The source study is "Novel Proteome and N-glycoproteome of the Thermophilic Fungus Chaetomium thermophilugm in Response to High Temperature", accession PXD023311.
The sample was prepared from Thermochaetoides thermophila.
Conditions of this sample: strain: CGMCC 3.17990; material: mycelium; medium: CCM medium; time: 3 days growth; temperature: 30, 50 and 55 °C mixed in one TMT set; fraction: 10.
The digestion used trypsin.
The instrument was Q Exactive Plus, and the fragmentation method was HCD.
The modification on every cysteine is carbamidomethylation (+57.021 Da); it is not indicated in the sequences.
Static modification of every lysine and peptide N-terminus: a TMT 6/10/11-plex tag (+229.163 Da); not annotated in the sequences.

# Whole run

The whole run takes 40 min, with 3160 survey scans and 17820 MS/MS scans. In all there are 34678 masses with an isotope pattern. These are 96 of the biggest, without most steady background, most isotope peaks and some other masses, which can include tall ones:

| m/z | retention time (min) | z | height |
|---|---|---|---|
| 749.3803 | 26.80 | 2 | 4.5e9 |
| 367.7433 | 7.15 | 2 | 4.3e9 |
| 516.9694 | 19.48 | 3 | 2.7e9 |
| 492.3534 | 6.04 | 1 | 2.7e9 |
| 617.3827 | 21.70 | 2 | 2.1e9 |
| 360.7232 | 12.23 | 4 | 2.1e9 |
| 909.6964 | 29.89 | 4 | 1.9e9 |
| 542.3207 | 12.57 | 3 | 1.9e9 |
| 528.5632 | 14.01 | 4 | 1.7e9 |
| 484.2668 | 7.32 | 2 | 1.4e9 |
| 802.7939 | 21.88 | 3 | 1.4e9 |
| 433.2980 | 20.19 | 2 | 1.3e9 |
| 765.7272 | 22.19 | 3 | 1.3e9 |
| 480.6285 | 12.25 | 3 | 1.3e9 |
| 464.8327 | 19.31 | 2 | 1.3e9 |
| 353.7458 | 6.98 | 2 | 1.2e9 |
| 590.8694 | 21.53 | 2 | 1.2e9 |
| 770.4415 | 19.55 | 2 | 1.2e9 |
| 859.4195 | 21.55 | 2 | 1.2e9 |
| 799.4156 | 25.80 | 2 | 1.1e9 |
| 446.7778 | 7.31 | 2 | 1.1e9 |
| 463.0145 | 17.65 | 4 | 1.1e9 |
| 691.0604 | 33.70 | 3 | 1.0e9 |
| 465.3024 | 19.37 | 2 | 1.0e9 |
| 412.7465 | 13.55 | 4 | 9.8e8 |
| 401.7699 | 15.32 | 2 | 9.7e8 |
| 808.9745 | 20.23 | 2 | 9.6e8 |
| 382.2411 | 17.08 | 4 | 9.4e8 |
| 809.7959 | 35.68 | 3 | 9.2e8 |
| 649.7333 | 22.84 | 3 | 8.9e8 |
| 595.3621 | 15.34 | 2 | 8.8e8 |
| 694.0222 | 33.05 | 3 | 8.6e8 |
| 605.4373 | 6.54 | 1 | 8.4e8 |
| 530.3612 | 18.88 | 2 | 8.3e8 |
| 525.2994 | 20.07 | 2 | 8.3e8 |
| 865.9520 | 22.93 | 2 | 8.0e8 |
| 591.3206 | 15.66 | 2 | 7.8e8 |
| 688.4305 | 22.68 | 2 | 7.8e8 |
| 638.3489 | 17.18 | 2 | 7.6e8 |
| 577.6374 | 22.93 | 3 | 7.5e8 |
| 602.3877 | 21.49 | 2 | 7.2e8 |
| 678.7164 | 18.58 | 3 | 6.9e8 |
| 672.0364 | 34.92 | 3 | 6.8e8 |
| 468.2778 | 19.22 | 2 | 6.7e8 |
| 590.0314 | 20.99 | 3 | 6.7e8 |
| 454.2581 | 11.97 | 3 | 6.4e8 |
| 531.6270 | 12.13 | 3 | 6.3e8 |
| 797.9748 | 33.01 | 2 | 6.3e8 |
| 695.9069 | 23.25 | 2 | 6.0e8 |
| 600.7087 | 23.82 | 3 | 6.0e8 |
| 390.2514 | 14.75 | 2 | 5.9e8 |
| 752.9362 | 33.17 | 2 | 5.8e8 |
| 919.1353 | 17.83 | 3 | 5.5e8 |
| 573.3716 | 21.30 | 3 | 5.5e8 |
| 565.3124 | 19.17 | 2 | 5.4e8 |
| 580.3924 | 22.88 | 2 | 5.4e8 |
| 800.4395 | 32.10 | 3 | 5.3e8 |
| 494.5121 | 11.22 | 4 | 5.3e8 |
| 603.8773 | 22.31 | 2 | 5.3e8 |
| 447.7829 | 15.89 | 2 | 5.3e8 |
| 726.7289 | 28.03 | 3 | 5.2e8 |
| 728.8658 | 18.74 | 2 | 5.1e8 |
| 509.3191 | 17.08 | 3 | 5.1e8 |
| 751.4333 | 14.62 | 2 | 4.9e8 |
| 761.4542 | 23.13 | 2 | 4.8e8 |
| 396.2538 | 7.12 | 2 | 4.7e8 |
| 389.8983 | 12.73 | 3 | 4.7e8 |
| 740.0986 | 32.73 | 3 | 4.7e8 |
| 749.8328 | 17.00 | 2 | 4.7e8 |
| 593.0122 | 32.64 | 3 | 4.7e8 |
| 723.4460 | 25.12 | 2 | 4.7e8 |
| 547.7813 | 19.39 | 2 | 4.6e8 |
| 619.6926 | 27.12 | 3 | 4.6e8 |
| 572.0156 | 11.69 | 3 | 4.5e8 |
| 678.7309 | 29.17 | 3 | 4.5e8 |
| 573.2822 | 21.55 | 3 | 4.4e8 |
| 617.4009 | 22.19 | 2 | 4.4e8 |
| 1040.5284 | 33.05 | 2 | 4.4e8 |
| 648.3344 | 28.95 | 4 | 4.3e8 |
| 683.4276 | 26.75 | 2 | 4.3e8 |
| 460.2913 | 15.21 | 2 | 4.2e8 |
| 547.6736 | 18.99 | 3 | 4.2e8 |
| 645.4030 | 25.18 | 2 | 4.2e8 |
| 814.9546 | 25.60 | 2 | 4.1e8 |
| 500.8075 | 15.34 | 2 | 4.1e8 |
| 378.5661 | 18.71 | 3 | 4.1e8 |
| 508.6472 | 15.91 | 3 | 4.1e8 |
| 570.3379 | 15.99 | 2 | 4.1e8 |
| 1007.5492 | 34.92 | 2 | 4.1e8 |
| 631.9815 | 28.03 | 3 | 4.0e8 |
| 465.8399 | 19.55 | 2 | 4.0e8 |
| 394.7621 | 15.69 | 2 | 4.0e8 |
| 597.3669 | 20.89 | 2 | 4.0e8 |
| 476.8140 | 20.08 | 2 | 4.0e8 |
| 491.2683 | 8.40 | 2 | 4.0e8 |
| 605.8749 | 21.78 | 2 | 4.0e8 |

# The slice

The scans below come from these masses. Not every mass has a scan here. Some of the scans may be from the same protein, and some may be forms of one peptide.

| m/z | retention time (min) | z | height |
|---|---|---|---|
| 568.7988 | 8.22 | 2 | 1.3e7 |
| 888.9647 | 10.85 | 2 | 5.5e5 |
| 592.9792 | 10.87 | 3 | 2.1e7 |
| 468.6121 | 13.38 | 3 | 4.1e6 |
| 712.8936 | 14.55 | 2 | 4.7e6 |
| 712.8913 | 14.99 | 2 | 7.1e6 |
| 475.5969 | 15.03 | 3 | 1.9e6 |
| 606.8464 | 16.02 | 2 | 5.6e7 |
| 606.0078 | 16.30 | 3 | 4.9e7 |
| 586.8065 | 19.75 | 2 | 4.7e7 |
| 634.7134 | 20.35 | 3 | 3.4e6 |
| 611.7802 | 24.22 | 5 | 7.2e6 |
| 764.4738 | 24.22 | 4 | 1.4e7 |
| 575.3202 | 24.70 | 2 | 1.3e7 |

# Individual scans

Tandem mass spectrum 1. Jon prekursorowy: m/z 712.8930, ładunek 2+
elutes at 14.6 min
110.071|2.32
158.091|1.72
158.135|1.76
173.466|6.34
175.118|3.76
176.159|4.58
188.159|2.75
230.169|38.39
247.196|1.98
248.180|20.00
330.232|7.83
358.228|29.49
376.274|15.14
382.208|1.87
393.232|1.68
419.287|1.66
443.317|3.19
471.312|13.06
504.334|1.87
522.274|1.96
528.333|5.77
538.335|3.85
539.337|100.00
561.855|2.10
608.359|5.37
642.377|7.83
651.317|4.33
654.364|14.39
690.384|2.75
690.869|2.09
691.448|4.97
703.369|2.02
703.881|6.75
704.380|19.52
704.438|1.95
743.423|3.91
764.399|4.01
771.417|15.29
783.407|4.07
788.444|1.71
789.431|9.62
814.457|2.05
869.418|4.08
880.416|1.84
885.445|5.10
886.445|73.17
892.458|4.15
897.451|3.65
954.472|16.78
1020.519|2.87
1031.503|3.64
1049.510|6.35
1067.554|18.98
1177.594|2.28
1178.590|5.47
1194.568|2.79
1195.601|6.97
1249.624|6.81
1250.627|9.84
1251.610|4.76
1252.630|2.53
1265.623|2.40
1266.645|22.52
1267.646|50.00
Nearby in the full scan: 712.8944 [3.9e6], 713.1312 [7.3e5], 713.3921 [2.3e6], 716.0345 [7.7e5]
Proposed peptide: QLGNEN[Deamidated]YK
Certainty: near certain
From: Putative heat shock protein (CTHT_0055270, G0SBY8, Chaetomium thermophilum)
Ions assigned:
y1+: 376.274
y2+: 539.337
y3+: 654.364
y4+: 783.407
y5+: 897.451
y6+: 954.472
y7+: 1067.554
b1+: 358.228
b2+: 471.312
b3+: 528.333
b4+: 642.377
b5+: 771.417
b6+: 886.445
b7+: 1049.510
y5-NH3+: 880.416
b6-NH3+: 869.418
b7-H2O+: 1031.503
a1+: 330.232
a2+: 443.317
a5+: 743.423
parent-H2O++: 703.881
parent-NH3++: 704.380
tag ion: 230.169

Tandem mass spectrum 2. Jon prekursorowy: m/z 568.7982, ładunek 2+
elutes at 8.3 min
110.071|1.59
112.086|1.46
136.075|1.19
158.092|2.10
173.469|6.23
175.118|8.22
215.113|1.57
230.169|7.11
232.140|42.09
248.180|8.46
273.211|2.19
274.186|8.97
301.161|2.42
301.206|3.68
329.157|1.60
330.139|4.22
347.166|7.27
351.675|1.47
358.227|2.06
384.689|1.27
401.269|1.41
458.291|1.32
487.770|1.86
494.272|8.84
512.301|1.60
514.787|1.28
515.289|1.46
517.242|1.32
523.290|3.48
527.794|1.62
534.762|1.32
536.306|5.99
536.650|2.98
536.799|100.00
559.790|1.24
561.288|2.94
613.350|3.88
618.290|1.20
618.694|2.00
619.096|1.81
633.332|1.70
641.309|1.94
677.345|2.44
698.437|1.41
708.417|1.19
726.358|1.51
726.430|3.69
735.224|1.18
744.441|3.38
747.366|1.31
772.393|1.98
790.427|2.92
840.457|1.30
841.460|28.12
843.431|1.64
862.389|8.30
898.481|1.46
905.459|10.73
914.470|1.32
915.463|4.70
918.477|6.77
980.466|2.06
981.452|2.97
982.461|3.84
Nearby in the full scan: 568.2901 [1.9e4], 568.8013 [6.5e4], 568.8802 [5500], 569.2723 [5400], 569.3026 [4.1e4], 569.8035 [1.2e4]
Proposed peptide: AM[Oxidation]QTLN[Deamidated]GR
Certainty: near certain
From: Putative polyadenylated RNA protein (CTHT_0071140, G0SFK3, Chaetomium thermophilum)
Ions assigned:
y1+: 175.118
y2+: 232.140
y3+: 347.166
b1+: 301.206
b4+: 677.345
b5+: 790.427
b6+: 905.459
y1-NH3+: 158.092
y2-NH3+: 215.113
y3-H2O+: 329.157
y3-NH3+: 330.139
y7-CH4SO+: 772.393
b3-CH4SO+: 512.301
b4-CH4SO+: 613.350
b5-CH4SO+: 726.430
b6-CH4SO+: 841.460
b7-CH4SO+: 898.481
a1+: 273.211
parent-CH4SO++: 536.799
parent-H2O++: 559.790
imm R-NH3: 112.086
tag ion: 230.169

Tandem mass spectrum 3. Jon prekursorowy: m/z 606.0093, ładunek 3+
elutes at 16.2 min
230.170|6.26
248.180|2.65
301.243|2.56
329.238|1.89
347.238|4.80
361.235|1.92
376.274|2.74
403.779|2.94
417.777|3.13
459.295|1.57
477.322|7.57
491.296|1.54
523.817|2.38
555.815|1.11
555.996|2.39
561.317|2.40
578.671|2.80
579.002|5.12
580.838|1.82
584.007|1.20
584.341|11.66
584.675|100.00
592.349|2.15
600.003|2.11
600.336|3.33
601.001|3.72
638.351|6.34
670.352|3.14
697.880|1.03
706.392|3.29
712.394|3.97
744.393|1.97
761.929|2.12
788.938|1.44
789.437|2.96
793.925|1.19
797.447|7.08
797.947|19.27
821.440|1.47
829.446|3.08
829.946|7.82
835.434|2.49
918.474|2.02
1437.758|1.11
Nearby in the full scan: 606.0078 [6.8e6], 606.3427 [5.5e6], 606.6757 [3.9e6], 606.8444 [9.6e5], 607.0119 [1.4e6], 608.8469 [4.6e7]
Proposed peptide: unassigned

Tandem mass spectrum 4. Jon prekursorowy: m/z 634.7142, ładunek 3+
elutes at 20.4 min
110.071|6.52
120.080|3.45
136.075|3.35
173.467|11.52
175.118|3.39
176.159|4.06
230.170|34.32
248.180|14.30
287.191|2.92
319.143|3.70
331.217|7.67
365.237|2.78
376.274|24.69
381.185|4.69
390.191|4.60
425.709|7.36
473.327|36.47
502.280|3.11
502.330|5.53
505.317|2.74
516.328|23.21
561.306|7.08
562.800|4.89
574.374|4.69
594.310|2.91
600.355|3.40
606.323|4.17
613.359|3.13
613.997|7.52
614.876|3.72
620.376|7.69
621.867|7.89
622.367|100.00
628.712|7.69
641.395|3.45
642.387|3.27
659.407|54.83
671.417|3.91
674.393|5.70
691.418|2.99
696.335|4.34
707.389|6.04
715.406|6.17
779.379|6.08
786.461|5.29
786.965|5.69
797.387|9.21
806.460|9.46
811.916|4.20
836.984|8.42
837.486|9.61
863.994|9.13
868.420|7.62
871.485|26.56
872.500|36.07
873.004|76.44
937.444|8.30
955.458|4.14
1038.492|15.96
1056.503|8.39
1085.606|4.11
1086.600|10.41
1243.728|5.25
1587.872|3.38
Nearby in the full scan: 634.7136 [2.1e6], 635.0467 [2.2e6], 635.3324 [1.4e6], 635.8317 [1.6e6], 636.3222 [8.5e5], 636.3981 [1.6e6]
Proposed peptide: TTELKPDWPK
Certainty: near certain
From: Putative heat shock protein (CTHT_0055270, G0SBY8, Chaetomium thermophilum)
Ions assigned:
y1+: 376.274
y2+: 473.327
y3+: 659.407
y5+: 871.485
y6++: 614.876
y7++: 671.417
y9++: 786.461
b1+: 331.217
b3+: 561.306
b4+: 674.393
b5++: 516.328
b7+: 1243.728
b7++: 622.367
b8++: 715.406
y3-H2O+: 641.395
b7-H2O++: 613.359
parent-H2O+++: 628.712
tag ion: 230.170
y9++ isotope: 786.965

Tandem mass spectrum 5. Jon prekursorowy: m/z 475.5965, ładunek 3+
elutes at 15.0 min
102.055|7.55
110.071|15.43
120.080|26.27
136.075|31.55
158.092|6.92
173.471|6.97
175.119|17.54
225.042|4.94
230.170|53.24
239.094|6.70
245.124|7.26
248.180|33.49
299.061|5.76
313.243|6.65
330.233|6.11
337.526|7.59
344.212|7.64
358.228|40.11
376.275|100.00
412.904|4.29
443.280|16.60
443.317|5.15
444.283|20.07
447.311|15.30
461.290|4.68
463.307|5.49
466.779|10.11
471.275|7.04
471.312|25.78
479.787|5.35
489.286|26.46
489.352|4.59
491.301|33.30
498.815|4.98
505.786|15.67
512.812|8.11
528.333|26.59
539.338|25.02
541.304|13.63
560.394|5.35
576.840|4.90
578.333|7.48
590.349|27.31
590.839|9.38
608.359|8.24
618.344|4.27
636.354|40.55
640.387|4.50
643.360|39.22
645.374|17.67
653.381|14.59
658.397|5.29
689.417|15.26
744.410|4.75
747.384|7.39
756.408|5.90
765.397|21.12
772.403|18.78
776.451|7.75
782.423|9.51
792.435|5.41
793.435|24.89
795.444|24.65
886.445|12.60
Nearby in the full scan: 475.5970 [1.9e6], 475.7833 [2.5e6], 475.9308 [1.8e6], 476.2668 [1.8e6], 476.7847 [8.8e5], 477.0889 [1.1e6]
The same neutral mass as scan 1, in a different charge state and at about the same time. A modification may sit on another residue here, which would move the fragments between the two sites. Shared peaks include scan 1's b1+, b2+, b3+, b6+, y1+ and y2+.
Proposed peptide: QLGN[Deamidated]ENYK
Certainty: near certain
From: Putative heat shock protein (CTHT_0055270, G0SBY8, Chaetomium thermophilum)
Ions assigned:
y1+: 376.275
y2+: 539.338
y3+: 653.381
y4+: 782.423
b1+: 358.228
b2+: 471.312
b3+: 528.333
b4+: 643.360
b5+: 772.403
b6+: 886.445
y3-NH3+: 636.354
y4-NH3+: 765.397
a1+: 330.233
a2+: 443.317
a5+: 744.410
imm E: 102.055
imm Y: 136.075
tag ion: 230.170

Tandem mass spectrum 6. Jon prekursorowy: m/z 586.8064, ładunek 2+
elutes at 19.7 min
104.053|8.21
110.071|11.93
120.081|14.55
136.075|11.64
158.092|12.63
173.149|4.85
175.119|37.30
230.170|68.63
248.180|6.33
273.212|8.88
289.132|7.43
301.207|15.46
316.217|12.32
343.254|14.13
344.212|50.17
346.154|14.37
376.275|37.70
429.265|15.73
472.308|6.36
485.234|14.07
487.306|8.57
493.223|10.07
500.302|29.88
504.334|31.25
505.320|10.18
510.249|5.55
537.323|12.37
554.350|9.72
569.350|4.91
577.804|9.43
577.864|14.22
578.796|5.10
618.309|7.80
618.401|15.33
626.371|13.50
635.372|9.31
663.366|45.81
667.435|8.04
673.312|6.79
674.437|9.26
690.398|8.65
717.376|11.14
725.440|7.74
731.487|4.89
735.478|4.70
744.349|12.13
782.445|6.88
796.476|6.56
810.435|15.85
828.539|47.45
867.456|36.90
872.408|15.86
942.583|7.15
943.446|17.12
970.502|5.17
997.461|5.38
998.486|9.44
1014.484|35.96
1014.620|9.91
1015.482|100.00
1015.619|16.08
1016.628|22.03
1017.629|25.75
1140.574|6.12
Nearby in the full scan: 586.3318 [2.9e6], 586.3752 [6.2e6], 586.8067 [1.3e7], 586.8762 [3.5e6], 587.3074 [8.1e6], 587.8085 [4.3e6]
Proposed peptide: AQAYFGMR
Certainty: near certain
From: Putative heat shock protein (CTHT_0055270, G0SBY8, Chaetomium thermophilum)
Ions assigned:
y1+: 175.119
y4+: 510.249
y5+: 673.312
y6+: 744.349
y7+: 872.408
b1+: 301.207
b2+: 429.265
b3+: 500.302
b4+: 663.366
b5+: 810.435
b6+: 867.456
y1-NH3+: 158.092
y2-NH3+: 289.132
y3-NH3+: 346.154
y4-NH3+: 493.223
a1+: 273.212
a3+: 472.308
a4+: 635.372
parent-H2O++: 577.804
imm M: 104.053
imm F: 120.081
imm Y: 136.075
tag ion: 230.170

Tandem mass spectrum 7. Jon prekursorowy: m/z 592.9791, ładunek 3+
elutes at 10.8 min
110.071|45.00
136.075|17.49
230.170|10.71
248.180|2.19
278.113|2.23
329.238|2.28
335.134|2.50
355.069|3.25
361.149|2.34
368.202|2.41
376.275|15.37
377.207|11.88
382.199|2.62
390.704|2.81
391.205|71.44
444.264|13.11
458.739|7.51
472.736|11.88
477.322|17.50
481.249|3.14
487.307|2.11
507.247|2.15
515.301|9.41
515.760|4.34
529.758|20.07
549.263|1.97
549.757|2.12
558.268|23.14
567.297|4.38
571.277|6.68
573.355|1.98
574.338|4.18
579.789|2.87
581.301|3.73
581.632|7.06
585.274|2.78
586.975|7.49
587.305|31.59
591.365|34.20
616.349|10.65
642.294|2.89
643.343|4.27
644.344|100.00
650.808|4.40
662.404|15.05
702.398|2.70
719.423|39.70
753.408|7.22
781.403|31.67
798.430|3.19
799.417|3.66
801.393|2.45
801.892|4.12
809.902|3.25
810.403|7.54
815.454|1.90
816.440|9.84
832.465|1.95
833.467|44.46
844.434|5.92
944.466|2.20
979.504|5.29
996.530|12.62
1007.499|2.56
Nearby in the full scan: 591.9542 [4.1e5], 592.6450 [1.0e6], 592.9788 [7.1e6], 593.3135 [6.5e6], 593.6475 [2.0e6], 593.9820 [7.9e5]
Proposed peptide: VDAEHYNGANTK
Certainty: near certain
From: Putative heat shock protein (CTHT_0055270, G0SBY8, Chaetomium thermophilum)
Ions assigned:
y1+: 376.275
y2+: 477.322
y3+: 591.365
y4+: 662.404
y5+: 719.423
y6+: 833.467
y7+: 996.530
y8++: 567.297
b1+: 329.238
b2+: 444.264
b3+: 515.301
b4+: 644.344
b5+: 781.403
b5++: 391.205
b6+: 944.466
b6++: 472.736
b7++: 529.758
b8++: 558.268
b10++: 650.808
y3-H2O+: 573.355
y3-NH3+: 574.338
y5-NH3+: 702.398
y6-H2O+: 815.454
y6-NH3+: 816.440
y7-NH3+: 979.504
b5-H2O++: 382.199
b8-H2O++: 549.263
b8-NH3++: 549.757
b9-NH3++: 585.274
b10-NH3++: 642.294
a3+: 487.307
a4+: 616.349
a5+: 753.408
parent-H2O+++: 586.975
parent-NH3+++: 587.305
int(YN): 278.113
int(YNG): 335.134
imm H: 110.071
imm Y: 136.075
tag ion: 230.170

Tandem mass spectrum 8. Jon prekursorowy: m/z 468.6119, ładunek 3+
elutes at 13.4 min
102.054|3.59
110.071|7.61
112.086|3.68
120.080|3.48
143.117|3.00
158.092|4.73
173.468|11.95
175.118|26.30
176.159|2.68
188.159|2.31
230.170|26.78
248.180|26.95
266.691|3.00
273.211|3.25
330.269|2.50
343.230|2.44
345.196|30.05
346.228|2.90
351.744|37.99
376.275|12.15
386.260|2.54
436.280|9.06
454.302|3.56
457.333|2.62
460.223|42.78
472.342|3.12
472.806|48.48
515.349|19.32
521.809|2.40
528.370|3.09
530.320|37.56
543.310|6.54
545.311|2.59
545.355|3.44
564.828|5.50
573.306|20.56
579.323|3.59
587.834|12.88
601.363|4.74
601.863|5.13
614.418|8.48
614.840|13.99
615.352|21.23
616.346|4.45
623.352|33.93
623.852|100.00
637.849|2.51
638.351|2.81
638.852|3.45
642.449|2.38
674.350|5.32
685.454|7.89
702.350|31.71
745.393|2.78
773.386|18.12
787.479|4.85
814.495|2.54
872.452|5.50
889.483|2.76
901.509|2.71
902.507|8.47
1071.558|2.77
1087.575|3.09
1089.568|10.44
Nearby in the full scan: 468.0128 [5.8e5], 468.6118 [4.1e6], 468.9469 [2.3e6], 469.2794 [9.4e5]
Proposed peptide: N[Deamidated]DLEAVKR
Certainty: near certain
From: Putative heat shock protein (CTHT_0055270, G0SBY8, Chaetomium thermophilum)
Ions assigned:
y1+: 175.118
y2++: 266.691
y4++: 351.744
y6++: 472.806
y7++: 530.320
b1+: 345.196
b2+: 460.223
b3+: 573.306
b4+: 702.350
b5+: 773.386
b6+: 872.452
y1-NH3+: 158.092
y2-NH3+: 515.349
y3-NH3+: 614.418
y4-NH3+: 685.454
y4-NH3++: 343.230
y5-NH3+: 814.495
y7-NH3++: 521.809
a3+: 545.311
a4+: 674.350
a5+: 745.393
int(VK): 457.333
int(AVK): 528.370
imm E: 102.054
imm R-NH3: 112.086
tag ion: 230.170

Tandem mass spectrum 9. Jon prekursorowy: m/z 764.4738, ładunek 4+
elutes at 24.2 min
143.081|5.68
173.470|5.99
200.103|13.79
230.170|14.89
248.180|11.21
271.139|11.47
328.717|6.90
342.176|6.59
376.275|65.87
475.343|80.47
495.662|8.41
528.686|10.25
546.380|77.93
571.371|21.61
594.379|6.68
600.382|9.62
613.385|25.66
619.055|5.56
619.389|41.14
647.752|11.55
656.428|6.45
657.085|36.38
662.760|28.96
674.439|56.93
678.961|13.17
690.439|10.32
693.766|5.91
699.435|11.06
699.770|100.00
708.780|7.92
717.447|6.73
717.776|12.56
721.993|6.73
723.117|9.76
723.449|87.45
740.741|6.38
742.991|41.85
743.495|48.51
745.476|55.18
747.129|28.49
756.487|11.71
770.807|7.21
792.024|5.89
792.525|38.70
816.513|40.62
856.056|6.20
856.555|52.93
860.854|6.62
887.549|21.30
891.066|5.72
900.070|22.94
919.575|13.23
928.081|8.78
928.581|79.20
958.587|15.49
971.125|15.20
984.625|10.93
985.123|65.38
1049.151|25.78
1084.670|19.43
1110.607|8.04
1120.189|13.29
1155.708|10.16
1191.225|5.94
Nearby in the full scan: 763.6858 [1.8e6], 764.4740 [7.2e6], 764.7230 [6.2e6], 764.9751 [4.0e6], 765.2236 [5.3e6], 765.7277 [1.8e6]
Proposed peptide: KKGEIIQVQSGLQAAAAQAVK
Certainty: near certain
From: Prefoldin subunit 6 (CTHT_0018530, G0S2U6, Chaetomium thermophilum)
Ions assigned:
y1+: 376.275
y2+: 475.343
y3+: 546.380
y4+: 674.439
y5+: 745.476
y6+: 816.513
y7+: 887.549
y8+: 958.587
b6++: 678.961
b7++: 742.991
b7+++: 495.662
b8++: 792.525
b8+++: 528.686
b9++: 856.555
b9+++: 571.371
b10++: 900.070
b10+++: 600.382
b11++: 928.581
b11+++: 619.389
b12++: 985.123
b12+++: 657.085
b13++: 1049.151
b13+++: 699.770
b14++: 1084.670
b14+++: 723.449
b15++: 1120.189
b15+++: 747.129
b16++: 1155.708
b16+++: 770.807
b17++: 1191.225
b19+++: 860.854
y4-H2O+: 656.428
b10-H2O++: 891.066
b11-H2O++: 919.575
int(AA): 143.081
int(QA): 200.103
int(QAA): 271.139
int(QAAA): 342.176
tag ion: 230.170
b7++ isotope: 743.495

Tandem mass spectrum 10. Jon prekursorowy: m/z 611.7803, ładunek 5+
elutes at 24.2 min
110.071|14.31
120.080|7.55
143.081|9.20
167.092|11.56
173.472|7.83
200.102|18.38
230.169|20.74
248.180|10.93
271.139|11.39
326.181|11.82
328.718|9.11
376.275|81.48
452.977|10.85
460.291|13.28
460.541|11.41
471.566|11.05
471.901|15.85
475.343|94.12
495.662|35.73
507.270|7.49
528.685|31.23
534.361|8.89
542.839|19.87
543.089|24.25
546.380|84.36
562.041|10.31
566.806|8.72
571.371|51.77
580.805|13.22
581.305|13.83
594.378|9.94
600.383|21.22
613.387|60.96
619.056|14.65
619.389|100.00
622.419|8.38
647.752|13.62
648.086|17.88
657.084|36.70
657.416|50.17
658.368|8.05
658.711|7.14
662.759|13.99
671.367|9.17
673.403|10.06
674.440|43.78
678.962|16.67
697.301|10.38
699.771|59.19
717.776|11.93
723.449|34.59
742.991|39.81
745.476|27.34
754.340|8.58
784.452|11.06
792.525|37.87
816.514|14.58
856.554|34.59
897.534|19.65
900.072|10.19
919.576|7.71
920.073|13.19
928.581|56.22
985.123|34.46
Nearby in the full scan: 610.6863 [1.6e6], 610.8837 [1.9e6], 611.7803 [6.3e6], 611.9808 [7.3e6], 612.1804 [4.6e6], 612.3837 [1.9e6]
Same neutral mass as scan 9, in a different charge state and at about the same time. Recurring here: scan 9's b13+++, b14+++, y1+, y2+, y3+, y4+, y5+ and y6+.
Proposed peptide: KKGEIIQVQSGLQAAAAQAVK
Certainty: near certain
From: Prefoldin subunit 6 (CTHT_0018530, G0S2U6, Chaetomium thermophilum)
Ions assigned:
y1+: 376.275
y2+: 475.343
y3+: 546.380
y4+: 674.440
y5+: 745.476
y6+: 816.514
b5++: 622.419
b6++: 678.962
b6+++: 452.977
b7++: 742.991
b7+++: 495.662
b8++: 792.525
b8+++: 528.685
b9++: 856.554
b9+++: 571.371
b10++: 900.072
b10+++: 600.383
b11++: 928.581
b11+++: 619.389
b12++: 985.123
b12+++: 657.084
b13+++: 699.771
b14+++: 723.449
y4-NH3+: 657.416
b11-H2O++: 919.576
b11-NH3++: 920.073
int(AA): 143.081
int(QA): 200.102
int(QAA): 271.139
tag ion: 230.169

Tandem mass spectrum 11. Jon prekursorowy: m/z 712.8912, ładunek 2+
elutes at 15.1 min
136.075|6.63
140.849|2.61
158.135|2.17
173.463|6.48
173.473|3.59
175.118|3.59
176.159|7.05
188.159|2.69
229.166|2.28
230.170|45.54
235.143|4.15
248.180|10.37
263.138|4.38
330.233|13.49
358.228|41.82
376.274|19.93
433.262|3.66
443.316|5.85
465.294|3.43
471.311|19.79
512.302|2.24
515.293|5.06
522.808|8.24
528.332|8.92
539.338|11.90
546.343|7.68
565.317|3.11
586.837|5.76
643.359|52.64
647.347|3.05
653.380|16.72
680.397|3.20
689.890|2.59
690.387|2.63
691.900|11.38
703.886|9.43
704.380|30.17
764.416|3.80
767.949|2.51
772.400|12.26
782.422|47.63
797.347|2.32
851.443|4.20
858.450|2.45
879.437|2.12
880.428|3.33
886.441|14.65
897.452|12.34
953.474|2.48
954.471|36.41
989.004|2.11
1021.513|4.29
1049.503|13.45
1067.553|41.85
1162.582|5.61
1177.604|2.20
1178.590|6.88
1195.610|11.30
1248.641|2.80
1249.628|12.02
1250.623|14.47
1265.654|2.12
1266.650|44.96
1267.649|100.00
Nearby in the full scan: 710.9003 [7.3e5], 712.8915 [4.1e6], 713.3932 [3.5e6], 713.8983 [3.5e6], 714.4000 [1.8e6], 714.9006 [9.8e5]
The same neutral mass as scan 5, at another charge and at about the same time. Recurring here: that scan's b3+, b4+, b5+, b6+, y1+, y2+, y3+ and y4+.
Proposed peptide: QLGN[Deamidated]ENYK
Certainty: near certain
From: Putative heat shock protein (CTHT_0055270, G0SBY8, Chaetomium thermophilum)
Ions assigned:
y1+: 376.274
y2+: 539.338
y3+: 653.380
y4+: 782.422
y5+: 897.452
y6+: 954.471
y7+: 1067.553
b1+: 358.228
b2+: 471.311
b3+: 528.332
b4+: 643.359
b5+: 772.400
b6+: 886.441
b7+: 1049.503
y4-H2O+: 764.416
y5-H2O+: 879.437
y5-NH3+: 880.428
a1+: 330.233
a2+: 443.316
a6+: 858.450
a7+: 1021.513
parent-H2O++: 703.886
parent-NH3++: 704.380
imm Y: 136.075
tag ion: 230.170

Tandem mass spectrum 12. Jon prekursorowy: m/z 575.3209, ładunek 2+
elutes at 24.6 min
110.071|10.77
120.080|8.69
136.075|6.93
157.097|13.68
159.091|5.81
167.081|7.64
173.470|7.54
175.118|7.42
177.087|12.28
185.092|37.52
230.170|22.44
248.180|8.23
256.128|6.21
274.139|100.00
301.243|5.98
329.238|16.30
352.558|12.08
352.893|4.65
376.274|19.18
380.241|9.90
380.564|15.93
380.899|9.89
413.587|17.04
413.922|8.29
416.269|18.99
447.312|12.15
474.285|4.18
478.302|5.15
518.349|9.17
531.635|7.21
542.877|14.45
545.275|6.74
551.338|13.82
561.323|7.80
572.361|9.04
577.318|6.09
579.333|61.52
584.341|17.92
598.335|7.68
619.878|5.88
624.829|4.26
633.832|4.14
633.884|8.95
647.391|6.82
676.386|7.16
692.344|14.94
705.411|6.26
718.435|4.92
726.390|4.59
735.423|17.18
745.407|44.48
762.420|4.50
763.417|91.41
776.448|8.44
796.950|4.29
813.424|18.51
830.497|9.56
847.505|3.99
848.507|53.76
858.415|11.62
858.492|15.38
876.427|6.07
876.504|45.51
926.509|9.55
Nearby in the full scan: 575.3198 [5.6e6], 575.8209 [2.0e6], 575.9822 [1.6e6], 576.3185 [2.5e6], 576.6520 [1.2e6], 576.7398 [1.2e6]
Proposed peptide: VSYPSLPSA
Certainty: near certain
From: C2H2-type domain-containing protein (CTHT_0025430, G0S5Z1, Chaetomium thermophilum)
Ions assigned:
y2+: 177.087
y3+: 274.139
b1+: 329.238
b2+: 416.269
b3+: 579.333
b4+: 676.386
b5+: 763.417
b6+: 876.504
y3-H2O+: 256.128
b3-H2O+: 561.323
b5-H2O+: 745.407
b6-H2O+: 858.492
a1+: 301.243
a3+: 551.338
a5+: 735.423
a6+: 848.507
int(PS-CO): 157.097
int(PS-H2O): 167.081
int(PS): 185.092
imm Y: 136.075
tag ion: 230.170

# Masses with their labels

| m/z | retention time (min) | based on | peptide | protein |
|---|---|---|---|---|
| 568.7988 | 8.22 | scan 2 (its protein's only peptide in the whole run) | AM[Oxidation]QTLN[Deamidated]GR | Putative polyadenylated RNA protein (G0SFK3) (rests on one peptide) |
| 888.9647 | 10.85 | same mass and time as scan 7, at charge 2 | VDAEHYNGANTK | Putative heat shock protein (G0SBY8) |
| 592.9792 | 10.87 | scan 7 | VDAEHYNGANTK | Putative heat shock protein (G0SBY8) |
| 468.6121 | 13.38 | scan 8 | N[Deamidated]DLEAVKR | Putative heat shock protein (G0SBY8) |
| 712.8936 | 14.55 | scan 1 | QLGNEN[Deamidated]YK | Putative heat shock protein (G0SBY8) |
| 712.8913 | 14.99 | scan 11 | QLGN[Deamidated]ENYK | Putative heat shock protein (G0SBY8) |
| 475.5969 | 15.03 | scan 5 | QLGN[Deamidated]ENYK | Putative heat shock protein (G0SBY8) |
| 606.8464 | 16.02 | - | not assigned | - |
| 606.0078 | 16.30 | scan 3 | not assigned | - |
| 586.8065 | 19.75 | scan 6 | AQAYFGMR | Putative heat shock protein (G0SBY8) |
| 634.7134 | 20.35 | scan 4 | TTELKPDWPK | Putative heat shock protein (G0SBY8) |
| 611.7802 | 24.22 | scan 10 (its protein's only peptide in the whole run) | KKGEIIQVQSGLQAAAAQAVK | Prefoldin subunit 6 (G0S2U6) (rests on one peptide) |
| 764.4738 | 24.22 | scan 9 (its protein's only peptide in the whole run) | KKGEIIQVQSGLQAAAAQAVK | Prefoldin subunit 6 (G0S2U6) (rests on one peptide) |
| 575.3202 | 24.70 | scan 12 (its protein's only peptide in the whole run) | VSYPSLPSA | C2H2-type domain-containing protein (G0S5Z1) (rests on one peptide) |

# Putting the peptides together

- Scans 1, 4, 5, 6, 7, 8 and 11: 5 peptides of Putative heat shock protein (CTHT_0055270, G0SBY8, Chaetomium thermophilum). These scans cover residues 64-73, 110-117, 262-269, 466-473 and 488-499 of its 583 residues.